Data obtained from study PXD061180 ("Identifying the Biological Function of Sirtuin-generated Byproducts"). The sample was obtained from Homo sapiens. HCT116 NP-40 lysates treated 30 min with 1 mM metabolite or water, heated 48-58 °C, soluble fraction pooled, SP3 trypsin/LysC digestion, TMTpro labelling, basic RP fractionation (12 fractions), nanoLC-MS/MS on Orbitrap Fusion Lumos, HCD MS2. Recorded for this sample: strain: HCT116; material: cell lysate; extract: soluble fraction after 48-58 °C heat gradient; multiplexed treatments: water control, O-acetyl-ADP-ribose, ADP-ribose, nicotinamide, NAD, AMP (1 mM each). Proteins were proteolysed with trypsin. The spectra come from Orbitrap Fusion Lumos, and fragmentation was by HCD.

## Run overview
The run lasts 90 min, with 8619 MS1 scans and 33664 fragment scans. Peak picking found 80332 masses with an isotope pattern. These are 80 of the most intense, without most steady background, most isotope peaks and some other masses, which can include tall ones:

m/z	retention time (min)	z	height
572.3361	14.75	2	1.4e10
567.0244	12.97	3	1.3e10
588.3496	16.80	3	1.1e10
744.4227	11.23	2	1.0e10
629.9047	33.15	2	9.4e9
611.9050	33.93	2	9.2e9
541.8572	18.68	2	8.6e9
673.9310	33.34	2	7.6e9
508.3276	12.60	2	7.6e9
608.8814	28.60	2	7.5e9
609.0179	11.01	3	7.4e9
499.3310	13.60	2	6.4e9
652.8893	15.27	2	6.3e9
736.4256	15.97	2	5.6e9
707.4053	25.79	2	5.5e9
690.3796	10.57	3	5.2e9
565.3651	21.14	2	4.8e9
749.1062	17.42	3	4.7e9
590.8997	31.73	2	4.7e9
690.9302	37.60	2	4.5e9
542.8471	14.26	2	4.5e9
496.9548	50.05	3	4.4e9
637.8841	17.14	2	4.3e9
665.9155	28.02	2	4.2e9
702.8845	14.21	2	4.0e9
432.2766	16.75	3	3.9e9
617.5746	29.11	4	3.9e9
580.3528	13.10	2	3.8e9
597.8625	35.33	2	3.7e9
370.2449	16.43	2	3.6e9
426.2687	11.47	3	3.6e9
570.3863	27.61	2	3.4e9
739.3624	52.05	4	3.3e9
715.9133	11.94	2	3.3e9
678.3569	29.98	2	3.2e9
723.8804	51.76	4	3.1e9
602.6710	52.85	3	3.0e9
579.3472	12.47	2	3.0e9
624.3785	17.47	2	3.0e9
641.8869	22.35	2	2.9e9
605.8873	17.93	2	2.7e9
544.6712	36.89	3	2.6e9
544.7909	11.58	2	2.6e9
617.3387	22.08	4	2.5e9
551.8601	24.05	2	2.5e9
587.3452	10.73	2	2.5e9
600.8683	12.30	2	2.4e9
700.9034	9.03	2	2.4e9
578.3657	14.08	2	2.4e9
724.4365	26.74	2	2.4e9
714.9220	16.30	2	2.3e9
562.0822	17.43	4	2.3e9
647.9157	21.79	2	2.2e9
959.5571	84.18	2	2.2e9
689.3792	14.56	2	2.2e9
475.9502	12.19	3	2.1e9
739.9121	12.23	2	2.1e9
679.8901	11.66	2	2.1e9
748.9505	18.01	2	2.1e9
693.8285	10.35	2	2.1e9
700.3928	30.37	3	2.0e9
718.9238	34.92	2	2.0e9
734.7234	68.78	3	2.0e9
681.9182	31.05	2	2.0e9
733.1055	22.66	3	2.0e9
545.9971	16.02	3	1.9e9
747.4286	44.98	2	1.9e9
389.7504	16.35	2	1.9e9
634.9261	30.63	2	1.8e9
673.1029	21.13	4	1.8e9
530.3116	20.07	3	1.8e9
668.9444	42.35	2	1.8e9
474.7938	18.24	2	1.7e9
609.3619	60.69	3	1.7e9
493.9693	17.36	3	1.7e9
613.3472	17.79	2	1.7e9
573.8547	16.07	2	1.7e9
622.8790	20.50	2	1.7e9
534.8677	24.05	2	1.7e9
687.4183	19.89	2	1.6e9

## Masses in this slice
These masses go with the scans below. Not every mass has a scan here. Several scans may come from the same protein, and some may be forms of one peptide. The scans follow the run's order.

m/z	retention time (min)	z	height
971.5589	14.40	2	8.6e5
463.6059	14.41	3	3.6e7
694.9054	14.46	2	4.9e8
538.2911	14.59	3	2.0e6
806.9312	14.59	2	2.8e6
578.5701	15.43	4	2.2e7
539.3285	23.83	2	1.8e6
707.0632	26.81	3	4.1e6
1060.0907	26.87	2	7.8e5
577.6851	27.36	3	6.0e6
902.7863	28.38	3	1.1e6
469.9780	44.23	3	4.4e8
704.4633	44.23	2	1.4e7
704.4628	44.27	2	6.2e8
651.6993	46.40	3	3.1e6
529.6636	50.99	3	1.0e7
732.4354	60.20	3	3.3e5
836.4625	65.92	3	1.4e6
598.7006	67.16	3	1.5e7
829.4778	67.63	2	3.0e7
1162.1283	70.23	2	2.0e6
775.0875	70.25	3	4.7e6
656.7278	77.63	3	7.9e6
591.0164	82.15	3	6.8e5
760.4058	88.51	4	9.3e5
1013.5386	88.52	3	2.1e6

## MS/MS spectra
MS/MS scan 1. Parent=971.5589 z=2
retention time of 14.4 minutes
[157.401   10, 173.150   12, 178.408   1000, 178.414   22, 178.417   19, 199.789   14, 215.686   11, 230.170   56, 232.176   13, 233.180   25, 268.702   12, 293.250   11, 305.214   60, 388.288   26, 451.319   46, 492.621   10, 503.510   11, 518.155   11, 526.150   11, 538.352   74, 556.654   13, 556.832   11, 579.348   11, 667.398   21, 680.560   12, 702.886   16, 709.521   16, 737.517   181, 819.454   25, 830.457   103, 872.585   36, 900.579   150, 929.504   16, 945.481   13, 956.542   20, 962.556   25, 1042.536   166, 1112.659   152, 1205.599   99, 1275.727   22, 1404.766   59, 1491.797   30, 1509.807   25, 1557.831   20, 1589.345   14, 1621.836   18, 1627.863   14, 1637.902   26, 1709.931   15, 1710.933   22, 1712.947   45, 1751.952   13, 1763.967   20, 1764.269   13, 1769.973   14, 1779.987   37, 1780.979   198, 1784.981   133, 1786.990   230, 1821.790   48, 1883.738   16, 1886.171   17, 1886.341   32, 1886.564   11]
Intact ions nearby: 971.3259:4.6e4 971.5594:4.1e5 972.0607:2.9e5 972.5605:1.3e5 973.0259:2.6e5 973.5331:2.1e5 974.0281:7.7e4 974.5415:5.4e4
Best hit: (+304.21)-K(+304.21)YPDYESK(+304.21)
Match probability: 99%
Other contenders: none
Identified fragments: 305.214 is intact tag, 451.319 is y1+, 538.352 is y2+, 556.832 is b4++, 667.398 is y3+, 702.886 is b6++, 709.521 is a1+, 737.517 is b1+, 830.457 is y4+, 872.585 is a2+, 900.579 is b2+, 945.481 is y5+, 962.556 is precursor-H2O++, 1042.536 is y6+, 1112.659 is b4+, 1205.599 is y7+, 1275.727 is b5+, 1404.766 is b6+, 1491.797 is b7+

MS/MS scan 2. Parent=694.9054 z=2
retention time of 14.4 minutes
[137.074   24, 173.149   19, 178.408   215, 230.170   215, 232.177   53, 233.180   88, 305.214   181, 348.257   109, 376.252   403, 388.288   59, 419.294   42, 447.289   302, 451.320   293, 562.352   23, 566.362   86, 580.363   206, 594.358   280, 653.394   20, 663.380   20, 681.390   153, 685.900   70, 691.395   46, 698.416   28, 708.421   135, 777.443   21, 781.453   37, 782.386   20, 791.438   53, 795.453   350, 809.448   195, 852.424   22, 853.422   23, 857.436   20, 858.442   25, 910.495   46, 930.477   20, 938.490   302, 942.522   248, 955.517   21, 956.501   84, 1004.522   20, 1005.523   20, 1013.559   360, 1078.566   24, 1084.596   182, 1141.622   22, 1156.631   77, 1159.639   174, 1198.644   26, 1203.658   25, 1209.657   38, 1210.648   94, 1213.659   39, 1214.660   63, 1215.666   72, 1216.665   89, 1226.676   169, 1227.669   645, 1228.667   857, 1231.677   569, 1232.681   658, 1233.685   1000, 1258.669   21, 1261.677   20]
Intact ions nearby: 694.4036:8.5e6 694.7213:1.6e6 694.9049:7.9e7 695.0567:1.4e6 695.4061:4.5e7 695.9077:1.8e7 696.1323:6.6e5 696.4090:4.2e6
Best hit: (+304.21)-AAFSQEK(+304.21)
Match probability: 99%
Other contenders: none
Identified fragments: 305.214 is intact tag, 348.257 is a1+, 376.252 is b1+, 419.294 is a2+, 447.289 is b2+, 451.320 is y1+, 562.352 is y2-H2O+, 566.362 is a3+, 580.363 is y2+, 594.358 is b3+, 653.394 is a4+, 663.380 is b4-H2O+, 681.390 is b4+, 685.900 is precursor-H2O++, 691.395 is y3-NH3+, 708.421 is y3+, 777.443 is y4-H2O+, 781.453 is a5+, 791.438 is b5-H2O+, 795.453 is y4+, 809.448 is b5+, 910.495 is a6+, 938.490 is b6+, 942.522 is y5+, 1013.559 is y6+

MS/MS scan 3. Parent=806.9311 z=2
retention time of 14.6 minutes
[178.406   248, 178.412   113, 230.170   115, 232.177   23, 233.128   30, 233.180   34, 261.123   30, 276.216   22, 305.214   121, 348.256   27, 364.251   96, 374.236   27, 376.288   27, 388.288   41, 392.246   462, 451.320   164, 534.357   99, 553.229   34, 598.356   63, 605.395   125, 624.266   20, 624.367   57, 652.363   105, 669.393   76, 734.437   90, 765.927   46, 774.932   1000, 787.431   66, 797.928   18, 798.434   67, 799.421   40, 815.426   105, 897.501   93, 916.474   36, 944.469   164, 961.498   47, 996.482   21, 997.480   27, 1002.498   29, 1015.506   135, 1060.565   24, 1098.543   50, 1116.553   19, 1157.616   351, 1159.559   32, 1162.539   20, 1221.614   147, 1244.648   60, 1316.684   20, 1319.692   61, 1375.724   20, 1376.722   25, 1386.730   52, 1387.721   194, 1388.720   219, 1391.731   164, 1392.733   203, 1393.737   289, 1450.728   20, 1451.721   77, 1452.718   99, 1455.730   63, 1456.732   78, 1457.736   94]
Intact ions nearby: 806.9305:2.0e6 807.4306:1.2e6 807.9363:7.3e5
Best hit: (+304.21)-SPYYEAM(+15.99)K(+304.21)
Match probability: 99%
Other contenders: none
Identified fragments: 305.214 is intact tag, 364.251 is a1+, 392.246 is b1+, 451.320 is y1+, 534.357 is y2-CH4SO+, 553.229 is int(PYYE), 598.356 is y2+, 605.395 is y3-CH4SO+, 624.266 is int(PYYEA), 624.367 is a3+, 652.363 is b3+, 669.393 is y3+, 734.437 is y4-CH4SO+, 774.932 is precursor-CH4SO++, 787.431 is a4+, 797.928 is precursor-H2O++, 798.434 is y4+, 815.426 is b4+, 897.501 is y5-CH4SO+, 916.474 is a5+, 944.469 is b5+, 961.498 is y5+, 1015.506 is b6+, 1060.565 is y6-CH4SO+, 1098.543 is b7-CH4SO+, 1157.616 is y7-CH4SO+, 1162.539 is b7+, 1221.614 is y7+

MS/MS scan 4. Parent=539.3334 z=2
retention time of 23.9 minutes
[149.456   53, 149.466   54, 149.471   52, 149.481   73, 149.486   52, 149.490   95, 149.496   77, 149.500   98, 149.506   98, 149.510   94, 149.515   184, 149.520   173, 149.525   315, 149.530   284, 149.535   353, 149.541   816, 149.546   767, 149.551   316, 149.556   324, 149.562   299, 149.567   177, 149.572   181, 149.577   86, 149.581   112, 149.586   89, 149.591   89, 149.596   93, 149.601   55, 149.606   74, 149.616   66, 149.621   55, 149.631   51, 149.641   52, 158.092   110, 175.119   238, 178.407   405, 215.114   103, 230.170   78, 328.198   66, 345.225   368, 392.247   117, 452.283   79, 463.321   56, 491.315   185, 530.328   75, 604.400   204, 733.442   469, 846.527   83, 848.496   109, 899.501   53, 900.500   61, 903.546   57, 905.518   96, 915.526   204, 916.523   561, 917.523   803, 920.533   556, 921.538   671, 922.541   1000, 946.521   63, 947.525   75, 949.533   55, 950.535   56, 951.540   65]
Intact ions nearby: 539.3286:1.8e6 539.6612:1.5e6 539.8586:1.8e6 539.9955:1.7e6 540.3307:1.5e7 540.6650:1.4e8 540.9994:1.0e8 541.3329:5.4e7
Best hit: (+304.21)-SVIELGR
Match probability: 98%
Other contenders: none
Identified fragments: 158.092 is y1-NH3+, 175.119 is y1+, 215.114 is y2-NH3+, 328.198 is y3-NH3+, 345.225 is y3+, 392.247 is b1+, 463.321 is a2+, 491.315 is b2+, 530.328 is precursor-H2O++, 604.400 is b3+, 733.442 is b4+, 846.527 is b5+, 903.546 is b6+

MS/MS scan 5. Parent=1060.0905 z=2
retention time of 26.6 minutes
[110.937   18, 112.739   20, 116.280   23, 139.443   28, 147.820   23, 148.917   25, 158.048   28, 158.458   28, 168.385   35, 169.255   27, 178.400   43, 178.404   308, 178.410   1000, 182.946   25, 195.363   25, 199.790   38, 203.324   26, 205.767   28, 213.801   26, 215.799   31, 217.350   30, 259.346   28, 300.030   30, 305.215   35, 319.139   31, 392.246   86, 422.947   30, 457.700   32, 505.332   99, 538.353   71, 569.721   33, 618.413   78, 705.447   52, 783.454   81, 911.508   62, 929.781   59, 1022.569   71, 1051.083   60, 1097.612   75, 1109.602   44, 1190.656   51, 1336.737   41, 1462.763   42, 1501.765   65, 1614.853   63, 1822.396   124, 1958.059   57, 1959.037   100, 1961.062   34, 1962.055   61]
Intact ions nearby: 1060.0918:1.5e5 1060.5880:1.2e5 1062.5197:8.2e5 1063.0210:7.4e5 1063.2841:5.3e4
Best hit: (+304.21)-SIISSTESVQGSTSK(+304.21)
Match probability: 99%
Other contenders: none
Identified fragments: 305.215 is intact tag, 392.246 is b1+, 505.332 is b2+, 538.353 is y2+, 618.413 is b3+, 705.447 is b4+, 783.454 is y5+, 911.508 is y6+, 1022.569 is b7+, 1051.083 is precursor-H2O++, 1097.612 is y8+, 1109.602 is b8+, 1190.656 is b9-H2O+, 1336.737 is b10+, 1462.763 is b12-H2O+, 1501.765 is y12+, 1614.853 is y13+

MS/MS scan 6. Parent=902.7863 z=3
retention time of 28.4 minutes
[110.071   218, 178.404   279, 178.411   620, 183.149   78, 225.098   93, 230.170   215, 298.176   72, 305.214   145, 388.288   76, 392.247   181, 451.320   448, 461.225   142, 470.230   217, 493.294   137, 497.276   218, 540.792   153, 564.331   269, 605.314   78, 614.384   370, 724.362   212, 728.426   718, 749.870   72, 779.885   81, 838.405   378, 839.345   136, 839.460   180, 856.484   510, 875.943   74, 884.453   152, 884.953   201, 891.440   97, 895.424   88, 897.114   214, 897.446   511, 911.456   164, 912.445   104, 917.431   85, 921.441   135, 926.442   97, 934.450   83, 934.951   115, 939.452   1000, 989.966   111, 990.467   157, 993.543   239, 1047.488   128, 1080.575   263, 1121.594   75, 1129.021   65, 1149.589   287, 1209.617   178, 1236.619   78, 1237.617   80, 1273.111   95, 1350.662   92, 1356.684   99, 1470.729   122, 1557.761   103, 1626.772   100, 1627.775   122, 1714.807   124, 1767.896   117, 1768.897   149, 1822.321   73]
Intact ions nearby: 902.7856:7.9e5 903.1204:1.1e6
Best hit: (+304.21)-STAC(+57.02)NTPLSNFESHQNYK(+304.21)
Match probability: 99%
Other contenders: none
Identified fragments: 110.071 is imm H, 225.098 is int(SH), 298.176 is int(PLS), 305.214 is intact tag, 392.247 is b1+, 451.320 is y1+, 493.294 is b2+, 497.276 is y5++, 540.792 is y6++, 564.331 is b3+, 605.314 is y7++, 614.384 is y2+, 724.362 is b4+, 728.426 is y3+, 838.405 is b5+, 839.460 is y4-NH3+, 856.484 is y4+, 875.943 is y12-NH3++, 884.453 is y12++, 884.953 is y12++ isotope, 897.114 is precursor-NH3+++, 897.446 is precursor-NH3+++ isotope, 911.456 is a6+, 917.431 is b14-NH3++, 921.441 is b6-H2O+, 939.452 is b6+, 989.966 is b15++, 990.467 is b15++ isotope, 993.543 is y5+, 1080.575 is y6+, 1121.594 is a8+, 1149.589 is b8+, 1209.617 is y7+, 1236.619 is b9+, 1237.617 is b9+ isotope, 1350.662 is b10+, 1356.684 is y8+, 1470.729 is y9+, 1557.761 is y10+, 1626.772 is b12+, 1627.775 is b12+ isotope, 1767.896 is y12+, 1768.897 is y12+ isotope

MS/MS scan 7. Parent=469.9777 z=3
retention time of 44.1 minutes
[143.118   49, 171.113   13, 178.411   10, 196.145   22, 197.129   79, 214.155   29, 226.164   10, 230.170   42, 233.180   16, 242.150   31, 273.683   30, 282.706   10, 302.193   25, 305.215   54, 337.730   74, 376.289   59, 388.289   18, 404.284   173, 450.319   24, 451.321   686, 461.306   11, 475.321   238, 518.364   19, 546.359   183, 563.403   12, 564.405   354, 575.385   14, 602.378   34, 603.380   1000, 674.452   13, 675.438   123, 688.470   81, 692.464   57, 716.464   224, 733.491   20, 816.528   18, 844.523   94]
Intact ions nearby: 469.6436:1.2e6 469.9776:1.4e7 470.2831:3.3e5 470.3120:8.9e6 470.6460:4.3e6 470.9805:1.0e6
Best hit: (+304.21)-VAAGLQIK(+304.21)
Match probability: 99%
Other contenders: none
Identified fragments: 143.118 is int(GL-CO), 171.113 is int(GL), 214.155 is int(LQ-CO), 226.164 is y1++, 242.150 is int(LQ), 282.706 is y2++, 305.215 is intact tag, 376.289 is a1+, 404.284 is b1+, 451.321 is y1+, 475.321 is b2+, 518.364 is a3+, 546.359 is b3+, 564.405 is y2+, 575.385 is a4+, 603.380 is b4+, 674.452 is y3-H2O+, 675.438 is y3-NH3+, 688.470 is a5+, 692.464 is y3+, 716.464 is b5+, 816.528 is a6+, 844.523 is b6+

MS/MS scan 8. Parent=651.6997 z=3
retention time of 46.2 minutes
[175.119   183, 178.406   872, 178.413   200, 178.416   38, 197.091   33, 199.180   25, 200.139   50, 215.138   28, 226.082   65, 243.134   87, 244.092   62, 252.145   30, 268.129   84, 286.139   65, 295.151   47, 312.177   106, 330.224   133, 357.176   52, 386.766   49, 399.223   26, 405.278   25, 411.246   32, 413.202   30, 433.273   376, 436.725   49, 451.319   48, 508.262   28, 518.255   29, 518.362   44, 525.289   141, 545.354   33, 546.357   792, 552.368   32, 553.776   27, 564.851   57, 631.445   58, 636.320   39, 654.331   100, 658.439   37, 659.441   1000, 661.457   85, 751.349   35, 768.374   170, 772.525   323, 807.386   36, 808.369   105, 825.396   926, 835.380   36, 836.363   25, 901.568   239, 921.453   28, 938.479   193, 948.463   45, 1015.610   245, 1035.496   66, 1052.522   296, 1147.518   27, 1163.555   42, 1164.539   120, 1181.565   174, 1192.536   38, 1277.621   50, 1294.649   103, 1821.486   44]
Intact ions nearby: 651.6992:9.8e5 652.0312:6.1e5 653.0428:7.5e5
Best hit: (+304.21)-QLLLENLGNENVHR
Match probability: 99%
Other contenders: none
Identified fragments: 175.119 is y1+, 215.138 is int(LE-CO), 226.082 is int(EN-H2O), 243.134 is int(LE), 244.092 is int(EN), 295.151 is y2-NH3+, 312.177 is y2+, 357.176 is int(LEN), 405.278 is a1+, 411.246 is y3+, 413.202 is y7++, 433.273 is b1+, 508.262 is y4-NH3+, 518.255 is y9-NH3++, 518.362 is a2+, 525.289 is y4+, 546.357 is b2+, 631.445 is a3+, 636.320 is y5-H2O+, 654.331 is y5+, 659.441 is b3+, 751.349 is y6-NH3+, 768.374 is y6+, 772.525 is b4+, 807.386 is y7-H2O+, 808.369 is y7-NH3+, 825.396 is y7+, 901.568 is b5+, 921.453 is y8-NH3+, 938.479 is y8+, 1015.610 is b6+, 1035.496 is y9-NH3+, 1052.522 is y9+, 1163.555 is y10-H2O+, 1164.539 is y10-NH3+, 1181.565 is y10+, 1277.621 is y11-NH3+, 1294.649 is y11+

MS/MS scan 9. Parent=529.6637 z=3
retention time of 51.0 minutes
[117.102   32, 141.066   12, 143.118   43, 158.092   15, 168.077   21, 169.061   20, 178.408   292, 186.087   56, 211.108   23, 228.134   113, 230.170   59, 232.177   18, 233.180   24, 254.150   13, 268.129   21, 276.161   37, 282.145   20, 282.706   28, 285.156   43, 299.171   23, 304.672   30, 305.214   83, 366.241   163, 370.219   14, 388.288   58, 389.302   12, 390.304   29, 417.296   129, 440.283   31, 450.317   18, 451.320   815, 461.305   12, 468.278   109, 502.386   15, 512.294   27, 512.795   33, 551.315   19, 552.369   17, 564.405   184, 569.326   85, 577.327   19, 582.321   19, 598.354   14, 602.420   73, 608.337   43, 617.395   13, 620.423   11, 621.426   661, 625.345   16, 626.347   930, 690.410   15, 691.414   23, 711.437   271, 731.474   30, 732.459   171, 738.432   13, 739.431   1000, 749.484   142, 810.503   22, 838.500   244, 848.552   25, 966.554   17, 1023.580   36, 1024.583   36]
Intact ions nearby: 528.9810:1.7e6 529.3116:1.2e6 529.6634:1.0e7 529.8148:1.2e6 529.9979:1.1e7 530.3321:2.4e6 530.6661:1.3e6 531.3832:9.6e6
Best hit: (+304.21)-YTGIVQGLK(+304.21)
Match probability: 99%
Other contenders: none
Identified fragments: 158.092 is int(QG-CO), 186.087 is int(QG), 228.134 is int(VQ), 282.706 is y2++, 285.156 is int(VQG), 299.171 is int(QGL), 305.214 is intact tag, 440.283 is a1+, 451.320 is y1+, 468.278 is b1+, 551.315 is b2-H2O+, 564.405 is y2+, 569.326 is b2+, 598.354 is a3+, 608.337 is b3-H2O+, 621.426 is y3+, 626.347 is b3+, 711.437 is a4+, 731.474 is y4-H2O+, 732.459 is y4-NH3+, 739.431 is b4+, 749.484 is y4+, 810.503 is a5+, 838.500 is b5+, 848.552 is y5+, 966.554 is b6+, 1023.580 is b7+, 1024.583 is b7+ isotope

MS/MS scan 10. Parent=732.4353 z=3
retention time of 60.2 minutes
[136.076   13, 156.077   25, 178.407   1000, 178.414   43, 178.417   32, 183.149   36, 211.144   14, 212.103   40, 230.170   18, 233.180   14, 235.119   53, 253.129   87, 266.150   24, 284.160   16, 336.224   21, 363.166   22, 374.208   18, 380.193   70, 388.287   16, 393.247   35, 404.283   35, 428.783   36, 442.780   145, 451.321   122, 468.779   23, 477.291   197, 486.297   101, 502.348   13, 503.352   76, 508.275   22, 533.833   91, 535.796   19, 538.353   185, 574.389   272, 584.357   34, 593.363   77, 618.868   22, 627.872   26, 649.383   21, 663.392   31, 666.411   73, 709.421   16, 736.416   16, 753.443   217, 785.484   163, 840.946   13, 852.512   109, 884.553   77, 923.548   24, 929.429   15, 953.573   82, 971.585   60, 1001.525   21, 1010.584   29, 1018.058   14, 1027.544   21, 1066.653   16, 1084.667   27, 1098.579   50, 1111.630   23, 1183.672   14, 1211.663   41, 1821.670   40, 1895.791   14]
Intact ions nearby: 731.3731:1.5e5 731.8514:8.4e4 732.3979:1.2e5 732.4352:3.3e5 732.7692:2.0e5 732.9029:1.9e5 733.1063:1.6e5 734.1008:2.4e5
Best hit: (+304.21)-VVAPNVSLTSAVSQSK(+304.21)
Match probability: 99%
Other contenders: none
Identified fragments: 404.283 is b1+, 451.321 is y1+, 503.352 is b2+, 538.353 is y2+, 574.389 is b3+, 649.383 is y3-NH3+, 666.411 is y3+, 736.416 is y4-NH3+, 753.443 is y4+, 785.484 is b5+, 852.512 is y5+, 884.553 is b6+, 923.548 is y6+, 953.573 is b7-H2O+, 971.585 is b7+, 1010.584 is y7+, 1066.653 is b8-H2O+, 1084.667 is b8+, 1111.630 is y8+

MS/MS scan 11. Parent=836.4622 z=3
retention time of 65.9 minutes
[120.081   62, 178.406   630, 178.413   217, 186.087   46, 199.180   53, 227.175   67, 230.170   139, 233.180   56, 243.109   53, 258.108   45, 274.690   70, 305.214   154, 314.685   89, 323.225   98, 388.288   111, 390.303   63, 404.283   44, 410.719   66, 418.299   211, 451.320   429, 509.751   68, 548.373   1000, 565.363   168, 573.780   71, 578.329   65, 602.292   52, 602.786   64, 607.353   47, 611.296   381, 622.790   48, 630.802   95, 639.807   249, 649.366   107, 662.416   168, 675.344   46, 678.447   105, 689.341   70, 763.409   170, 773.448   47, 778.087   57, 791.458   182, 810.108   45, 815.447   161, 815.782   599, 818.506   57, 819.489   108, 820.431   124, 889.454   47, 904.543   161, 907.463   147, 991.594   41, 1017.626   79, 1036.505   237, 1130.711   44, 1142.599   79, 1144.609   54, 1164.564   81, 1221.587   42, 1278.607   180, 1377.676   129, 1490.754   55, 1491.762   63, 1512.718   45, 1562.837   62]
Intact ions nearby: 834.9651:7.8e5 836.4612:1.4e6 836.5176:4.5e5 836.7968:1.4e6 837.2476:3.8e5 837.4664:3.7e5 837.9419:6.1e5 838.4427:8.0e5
Best hit: (+304.21)-IC(+57.02)ANGSEQGGVLLLENPK(+304.21)
Match probability: 99%
Other contenders: none
Identified fragments: 186.087 is int(AN), 199.180 is int(LL-CO), 227.175 is int(LL), 243.109 is int(ANG), 258.108 is int(EQ), 274.690 is y2++, 305.214 is intact tag, 390.303 is a1+, 418.299 is b1+, 451.320 is y1+, 548.373 is y2+, 578.329 is b2+, 649.366 is b3+, 662.416 is y3+, 763.409 is b4+, 773.448 is y4-H2O+, 791.458 is y4+, 820.431 is b5+, 889.454 is b6-H2O+, 904.543 is y5+, 907.463 is b6+, 1017.626 is y6+, 1036.505 is b7+, 1130.711 is y7+, 1164.564 is b8+, 1221.587 is b9+, 1278.607 is b10+, 1377.676 is b11+, 1490.754 is b12+, 1491.762 is b12+ isotope

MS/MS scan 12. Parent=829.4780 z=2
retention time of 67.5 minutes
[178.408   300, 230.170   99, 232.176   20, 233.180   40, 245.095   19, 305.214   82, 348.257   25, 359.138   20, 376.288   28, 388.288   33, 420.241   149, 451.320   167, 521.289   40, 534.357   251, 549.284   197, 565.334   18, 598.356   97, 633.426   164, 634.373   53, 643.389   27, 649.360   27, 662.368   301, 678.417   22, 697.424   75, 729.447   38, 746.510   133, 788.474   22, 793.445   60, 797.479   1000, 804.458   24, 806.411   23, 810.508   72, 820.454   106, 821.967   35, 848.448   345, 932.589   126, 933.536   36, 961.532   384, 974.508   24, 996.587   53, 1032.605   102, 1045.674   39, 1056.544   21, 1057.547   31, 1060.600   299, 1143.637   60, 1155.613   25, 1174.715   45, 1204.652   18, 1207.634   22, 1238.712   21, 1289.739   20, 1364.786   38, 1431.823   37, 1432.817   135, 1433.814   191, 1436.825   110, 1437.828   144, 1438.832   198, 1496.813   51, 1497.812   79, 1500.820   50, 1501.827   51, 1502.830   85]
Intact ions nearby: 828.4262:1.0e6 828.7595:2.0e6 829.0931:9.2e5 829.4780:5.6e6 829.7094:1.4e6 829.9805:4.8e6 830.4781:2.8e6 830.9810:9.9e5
Best hit: (+304.21)-DELWLVM(+15.99)K(+304.21)
Match probability: 99%
Other contenders: none
Identified fragments: 305.214 is intact tag, 420.241 is b1+, 451.320 is y1+, 521.289 is a2+, 534.357 is y2-CH4SO+, 549.284 is b2+, 598.356 is y2+, 633.426 is y3-CH4SO+, 634.373 is a3+, 662.368 is b3+, 697.424 is y3+, 746.510 is y4-CH4SO+, 797.479 is precursor-CH4SO++, 810.508 is y4+, 820.454 is a4+, 848.448 is b4+, 932.589 is y5-CH4SO+, 933.536 is a5+, 961.532 is b5+, 996.587 is y5+, 1032.605 is a6+, 1045.674 is y6-CH4SO+, 1060.600 is b6+, 1143.637 is b7-CH4SO+, 1174.715 is y7-CH4SO+, 1207.634 is b7+, 1238.712 is y7+

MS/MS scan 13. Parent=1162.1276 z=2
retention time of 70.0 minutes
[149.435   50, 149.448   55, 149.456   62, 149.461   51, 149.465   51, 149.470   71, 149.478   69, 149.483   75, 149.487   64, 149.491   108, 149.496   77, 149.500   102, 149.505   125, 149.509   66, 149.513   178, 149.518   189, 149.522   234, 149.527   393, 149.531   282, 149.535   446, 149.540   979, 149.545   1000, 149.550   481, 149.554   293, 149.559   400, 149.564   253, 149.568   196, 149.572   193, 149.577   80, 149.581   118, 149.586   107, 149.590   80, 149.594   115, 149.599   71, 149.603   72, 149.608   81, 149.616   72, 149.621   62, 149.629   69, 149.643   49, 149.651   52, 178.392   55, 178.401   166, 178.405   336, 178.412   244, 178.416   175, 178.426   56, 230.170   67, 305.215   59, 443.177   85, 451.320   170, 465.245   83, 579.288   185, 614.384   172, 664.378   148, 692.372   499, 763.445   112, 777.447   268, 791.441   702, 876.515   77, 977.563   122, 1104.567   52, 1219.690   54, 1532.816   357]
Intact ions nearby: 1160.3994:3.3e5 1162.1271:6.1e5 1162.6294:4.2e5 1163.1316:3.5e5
Best hit: (+304.21)-C(+57.02)NLVPTDEITVYYK(+304.21)
Match probability: 99%
Other contenders: none
Identified fragments: 305.215 is intact tag, 443.177 is int(PTDE), 451.320 is y1+, 465.245 is b1+, 579.288 is b2+, 614.384 is y2+, 664.378 is a3+, 692.372 is b3+, 763.445 is a4+, 777.447 is y3+, 791.441 is b4+, 876.515 is y4+, 977.563 is y5+, 1104.567 is b7+, 1219.690 is y7+, 1532.816 is y10+

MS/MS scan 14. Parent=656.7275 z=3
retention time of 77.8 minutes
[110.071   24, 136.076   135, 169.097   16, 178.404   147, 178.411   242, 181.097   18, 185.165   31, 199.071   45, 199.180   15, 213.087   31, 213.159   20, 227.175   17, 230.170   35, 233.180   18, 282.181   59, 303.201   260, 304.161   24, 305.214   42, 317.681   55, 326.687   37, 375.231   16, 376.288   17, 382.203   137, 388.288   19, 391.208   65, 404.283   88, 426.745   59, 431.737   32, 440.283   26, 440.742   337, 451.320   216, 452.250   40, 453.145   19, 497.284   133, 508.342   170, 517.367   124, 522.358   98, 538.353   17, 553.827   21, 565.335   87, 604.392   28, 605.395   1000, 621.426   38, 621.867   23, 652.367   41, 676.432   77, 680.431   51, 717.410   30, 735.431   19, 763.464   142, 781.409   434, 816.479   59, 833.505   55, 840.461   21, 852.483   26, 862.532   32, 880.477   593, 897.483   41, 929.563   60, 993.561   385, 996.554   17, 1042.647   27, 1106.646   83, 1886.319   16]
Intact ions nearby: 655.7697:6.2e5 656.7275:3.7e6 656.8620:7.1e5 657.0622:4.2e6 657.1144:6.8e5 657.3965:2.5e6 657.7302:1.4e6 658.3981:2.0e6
Best hit: (+304.21)-M(+15.99)LSEVLLVSAPGK(+304.21)
Match probability: 99%
Other contenders: none
Identified fragments: 169.097 is int(AP), 185.165 is int(VL-CO), 199.180 is int(LL-CO), 213.159 is int(VL), 227.175 is int(LL), 303.201 is y3++, 305.214 is intact tag, 451.320 is y1+, 452.250 is b1+, 508.342 is y2+, 565.335 is b2+, 605.395 is y3+, 652.367 is b3+, 676.432 is y4+, 717.410 is b4-CH4SO+, 763.464 is y5+, 781.409 is b4+, 816.479 is b5-CH4SO+, 852.483 is a5+, 862.532 is y6+, 880.477 is b5+, 929.563 is b6-CH4SO+, 993.561 is b6+, 1042.647 is b7-CH4SO+, 1106.646 is b7+

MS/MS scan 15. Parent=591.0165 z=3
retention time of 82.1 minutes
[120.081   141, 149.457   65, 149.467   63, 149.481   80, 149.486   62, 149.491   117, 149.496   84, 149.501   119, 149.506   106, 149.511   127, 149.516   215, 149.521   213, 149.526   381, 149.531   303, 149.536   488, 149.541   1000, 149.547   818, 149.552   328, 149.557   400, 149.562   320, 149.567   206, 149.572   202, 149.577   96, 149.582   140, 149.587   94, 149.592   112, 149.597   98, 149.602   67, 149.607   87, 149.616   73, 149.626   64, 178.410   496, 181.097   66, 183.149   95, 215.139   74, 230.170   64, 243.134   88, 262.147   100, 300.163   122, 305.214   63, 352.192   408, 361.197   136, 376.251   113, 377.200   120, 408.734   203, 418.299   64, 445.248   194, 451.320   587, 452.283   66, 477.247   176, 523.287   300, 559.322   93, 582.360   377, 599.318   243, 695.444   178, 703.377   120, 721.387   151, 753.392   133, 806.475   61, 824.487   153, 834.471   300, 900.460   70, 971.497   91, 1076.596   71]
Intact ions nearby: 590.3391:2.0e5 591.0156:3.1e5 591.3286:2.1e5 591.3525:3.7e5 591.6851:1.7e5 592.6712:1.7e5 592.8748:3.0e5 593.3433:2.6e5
Best hit: (+304.21)-AM(+15.99)PTLIELMK(+304.21)
Match probability: 99%
Other contenders: none
Identified fragments: 305.214 is intact tag, 376.251 is b1+, 451.320 is y1+, 523.287 is b2+, 582.360 is y2+, 695.444 is y3+, 703.377 is b4-H2O+, 721.387 is b4+, 806.475 is y4-H2O+, 824.487 is y4+, 834.471 is b5+, 1076.596 is b7+

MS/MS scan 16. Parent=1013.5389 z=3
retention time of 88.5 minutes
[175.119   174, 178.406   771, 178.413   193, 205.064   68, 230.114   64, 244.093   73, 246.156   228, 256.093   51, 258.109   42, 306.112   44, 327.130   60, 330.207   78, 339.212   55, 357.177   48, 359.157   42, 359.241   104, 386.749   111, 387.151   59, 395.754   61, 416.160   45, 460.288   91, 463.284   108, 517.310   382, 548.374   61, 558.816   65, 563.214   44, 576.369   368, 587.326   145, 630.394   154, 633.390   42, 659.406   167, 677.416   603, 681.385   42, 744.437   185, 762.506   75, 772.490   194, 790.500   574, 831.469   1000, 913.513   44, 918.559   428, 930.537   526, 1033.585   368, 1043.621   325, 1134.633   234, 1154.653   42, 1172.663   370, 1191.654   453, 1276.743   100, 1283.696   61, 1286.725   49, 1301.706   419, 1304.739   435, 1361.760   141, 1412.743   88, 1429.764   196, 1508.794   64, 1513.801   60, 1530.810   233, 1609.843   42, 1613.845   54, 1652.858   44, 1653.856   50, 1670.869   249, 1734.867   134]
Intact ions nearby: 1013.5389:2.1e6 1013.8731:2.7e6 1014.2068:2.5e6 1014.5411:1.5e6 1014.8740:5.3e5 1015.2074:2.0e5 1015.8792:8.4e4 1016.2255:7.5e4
Best hit: (+304.21)-GTITIQDTGIGM(+15.99)TQEELVSNLGTIAR
Match probability: 99%
Other contenders: none
Identified fragments: 175.119 is y1+, 205.064 is int(GM(+15.99)), 230.114 is int(TQ), 244.093 is int(QD), 246.156 is y2+, 258.109 is int(QE), 306.112 is int(GM(+15.99)T), 357.177 is int(IQD), 359.157 is int(TQE), 359.241 is y3+, 387.151 is int(QEE), 460.288 is y4+, 463.284 is b2+, 517.310 is y5+, 548.374 is a3+, 576.369 is b3+, 630.394 is y6+, 659.406 is b4-H2O+, 677.416 is b4+, 744.437 is y7+, 762.506 is a5+, 772.490 is b5-H2O+, 790.500 is b5+, 831.469 is y8+, 913.513 is y9-NH3+, 918.559 is b6+, 930.537 is y9+, 1033.585 is b7+, 1043.621 is y10+, 1134.633 is b8+, 1154.653 is y11-H2O+, 1172.663 is y11+, 1191.654 is b9+, 1276.743 is a10+, 1283.696 is y12-H2O+, 1286.725 is b10-H2O+, 1301.706 is y12+, 1304.739 is b10+, 1361.760 is b11+, 1412.743 is y13-NH3+, 1429.764 is y13+, 1508.794 is b12+, 1530.810 is y14+, 1609.843 is b13+, 1613.845 is y15-CH4SO+, 1670.869 is y16-CH4SO+, 1734.867 is y16+

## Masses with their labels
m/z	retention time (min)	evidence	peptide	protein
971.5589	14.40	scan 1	(+304.21)-K(+304.21)YPDYESK(+304.21)	HYOU1
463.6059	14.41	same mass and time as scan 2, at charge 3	(+304.21)-AAFSQEK(+304.21)	STK39
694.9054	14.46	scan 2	(+304.21)-AAFSQEK(+304.21)	STK39
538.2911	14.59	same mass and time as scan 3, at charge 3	(+304.21)-SPYYEAM(+15.99)K(+304.21)	TRAP1
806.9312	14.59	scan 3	(+304.21)-SPYYEAM(+15.99)K(+304.21)	TRAP1
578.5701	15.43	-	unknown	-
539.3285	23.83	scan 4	(+304.21)-SVIELGR	IARS1
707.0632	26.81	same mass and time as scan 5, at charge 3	(+304.21)-SIISSTESVQGSTSK(+304.21)	TRAP1
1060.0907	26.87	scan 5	(+304.21)-SIISSTESVQGSTSK(+304.21)	TRAP1
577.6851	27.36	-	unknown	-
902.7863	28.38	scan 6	(+304.21)-STAC(+57.02)NTPLSNFESHQNYK(+304.21)	IARS1
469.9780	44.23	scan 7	(+304.21)-VAAGLQIK(+304.21)	KPNB1
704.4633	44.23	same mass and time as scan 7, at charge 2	(+304.21)-VAAGLQIK(+304.21)	KPNB1
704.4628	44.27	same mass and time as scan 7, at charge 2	(+304.21)-VAAGLQIK(+304.21)	KPNB1
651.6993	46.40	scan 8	(+304.21)-QLLLENLGNENVHR	KPNB1
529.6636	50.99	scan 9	(+304.21)-YTGIVQGLK(+304.21)	KPNB1
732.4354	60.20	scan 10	(+304.21)-VVAPNVSLTSAVSQSK(+304.21)	SKIL
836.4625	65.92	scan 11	(+304.21)-IC(+57.02)ANGSEQGGVLLLENPK(+304.21)	IARS1
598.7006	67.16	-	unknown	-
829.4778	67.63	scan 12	(+304.21)-DELWLVM(+15.99)K(+304.21)	STK39 (or a close relative)
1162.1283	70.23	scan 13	(+304.21)-C(+57.02)NLVPTDEITVYYK(+304.21)	IARS1
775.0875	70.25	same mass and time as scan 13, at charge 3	(+304.21)-C(+57.02)NLVPTDEITVYYK(+304.21)	IARS1
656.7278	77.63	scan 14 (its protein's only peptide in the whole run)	(+304.21)-M(+15.99)LSEVLLVSAPGK(+304.21)	MVK (rests on one peptide)
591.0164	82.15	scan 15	(+304.21)-AM(+15.99)PTLIELMK(+304.21)	KPNB1
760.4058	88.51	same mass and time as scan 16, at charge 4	(+304.21)-GTITIQDTGIGM(+15.99)TQEELVSNLGTIAR	TRAP1
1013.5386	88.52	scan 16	(+304.21)-GTITIQDTGIGM(+15.99)TQEELVSNLGTIAR	TRAP1

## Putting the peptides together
- Scans 2 and 12: 2 peptides of STE20/SPS1-related proline-alanine-rich protein kinase (STK39, Q9UEW8). These scans cover residues 132-139 and 398-404 of its 545 residues. 1 of the peptides could also come from a close relative.
- Scans 3, 5 and 16: 3 peptides of Heat shock protein 75 kDa, mitochondrial (TRAP1, Q12931). These scans cover residues 73-87, 152-177 and 511-518 of its 704 residues.
- Scans 4, 6, 11 and 13: 4 peptides of Isoleucine--tRNA ligase, cytoplasmic (IARS1, P41252). These scans cover residues 182-199, 827-833, 1001-1014 and 1087-1104 of its 1262 residues.
- Scans 7, 8, 9 and 15: 4 peptides of Importin subunit beta-1 (KPNB1, Q14974). These scans cover residues 55-62, 409-418, 694-707 and 769-777 of its 876 residues.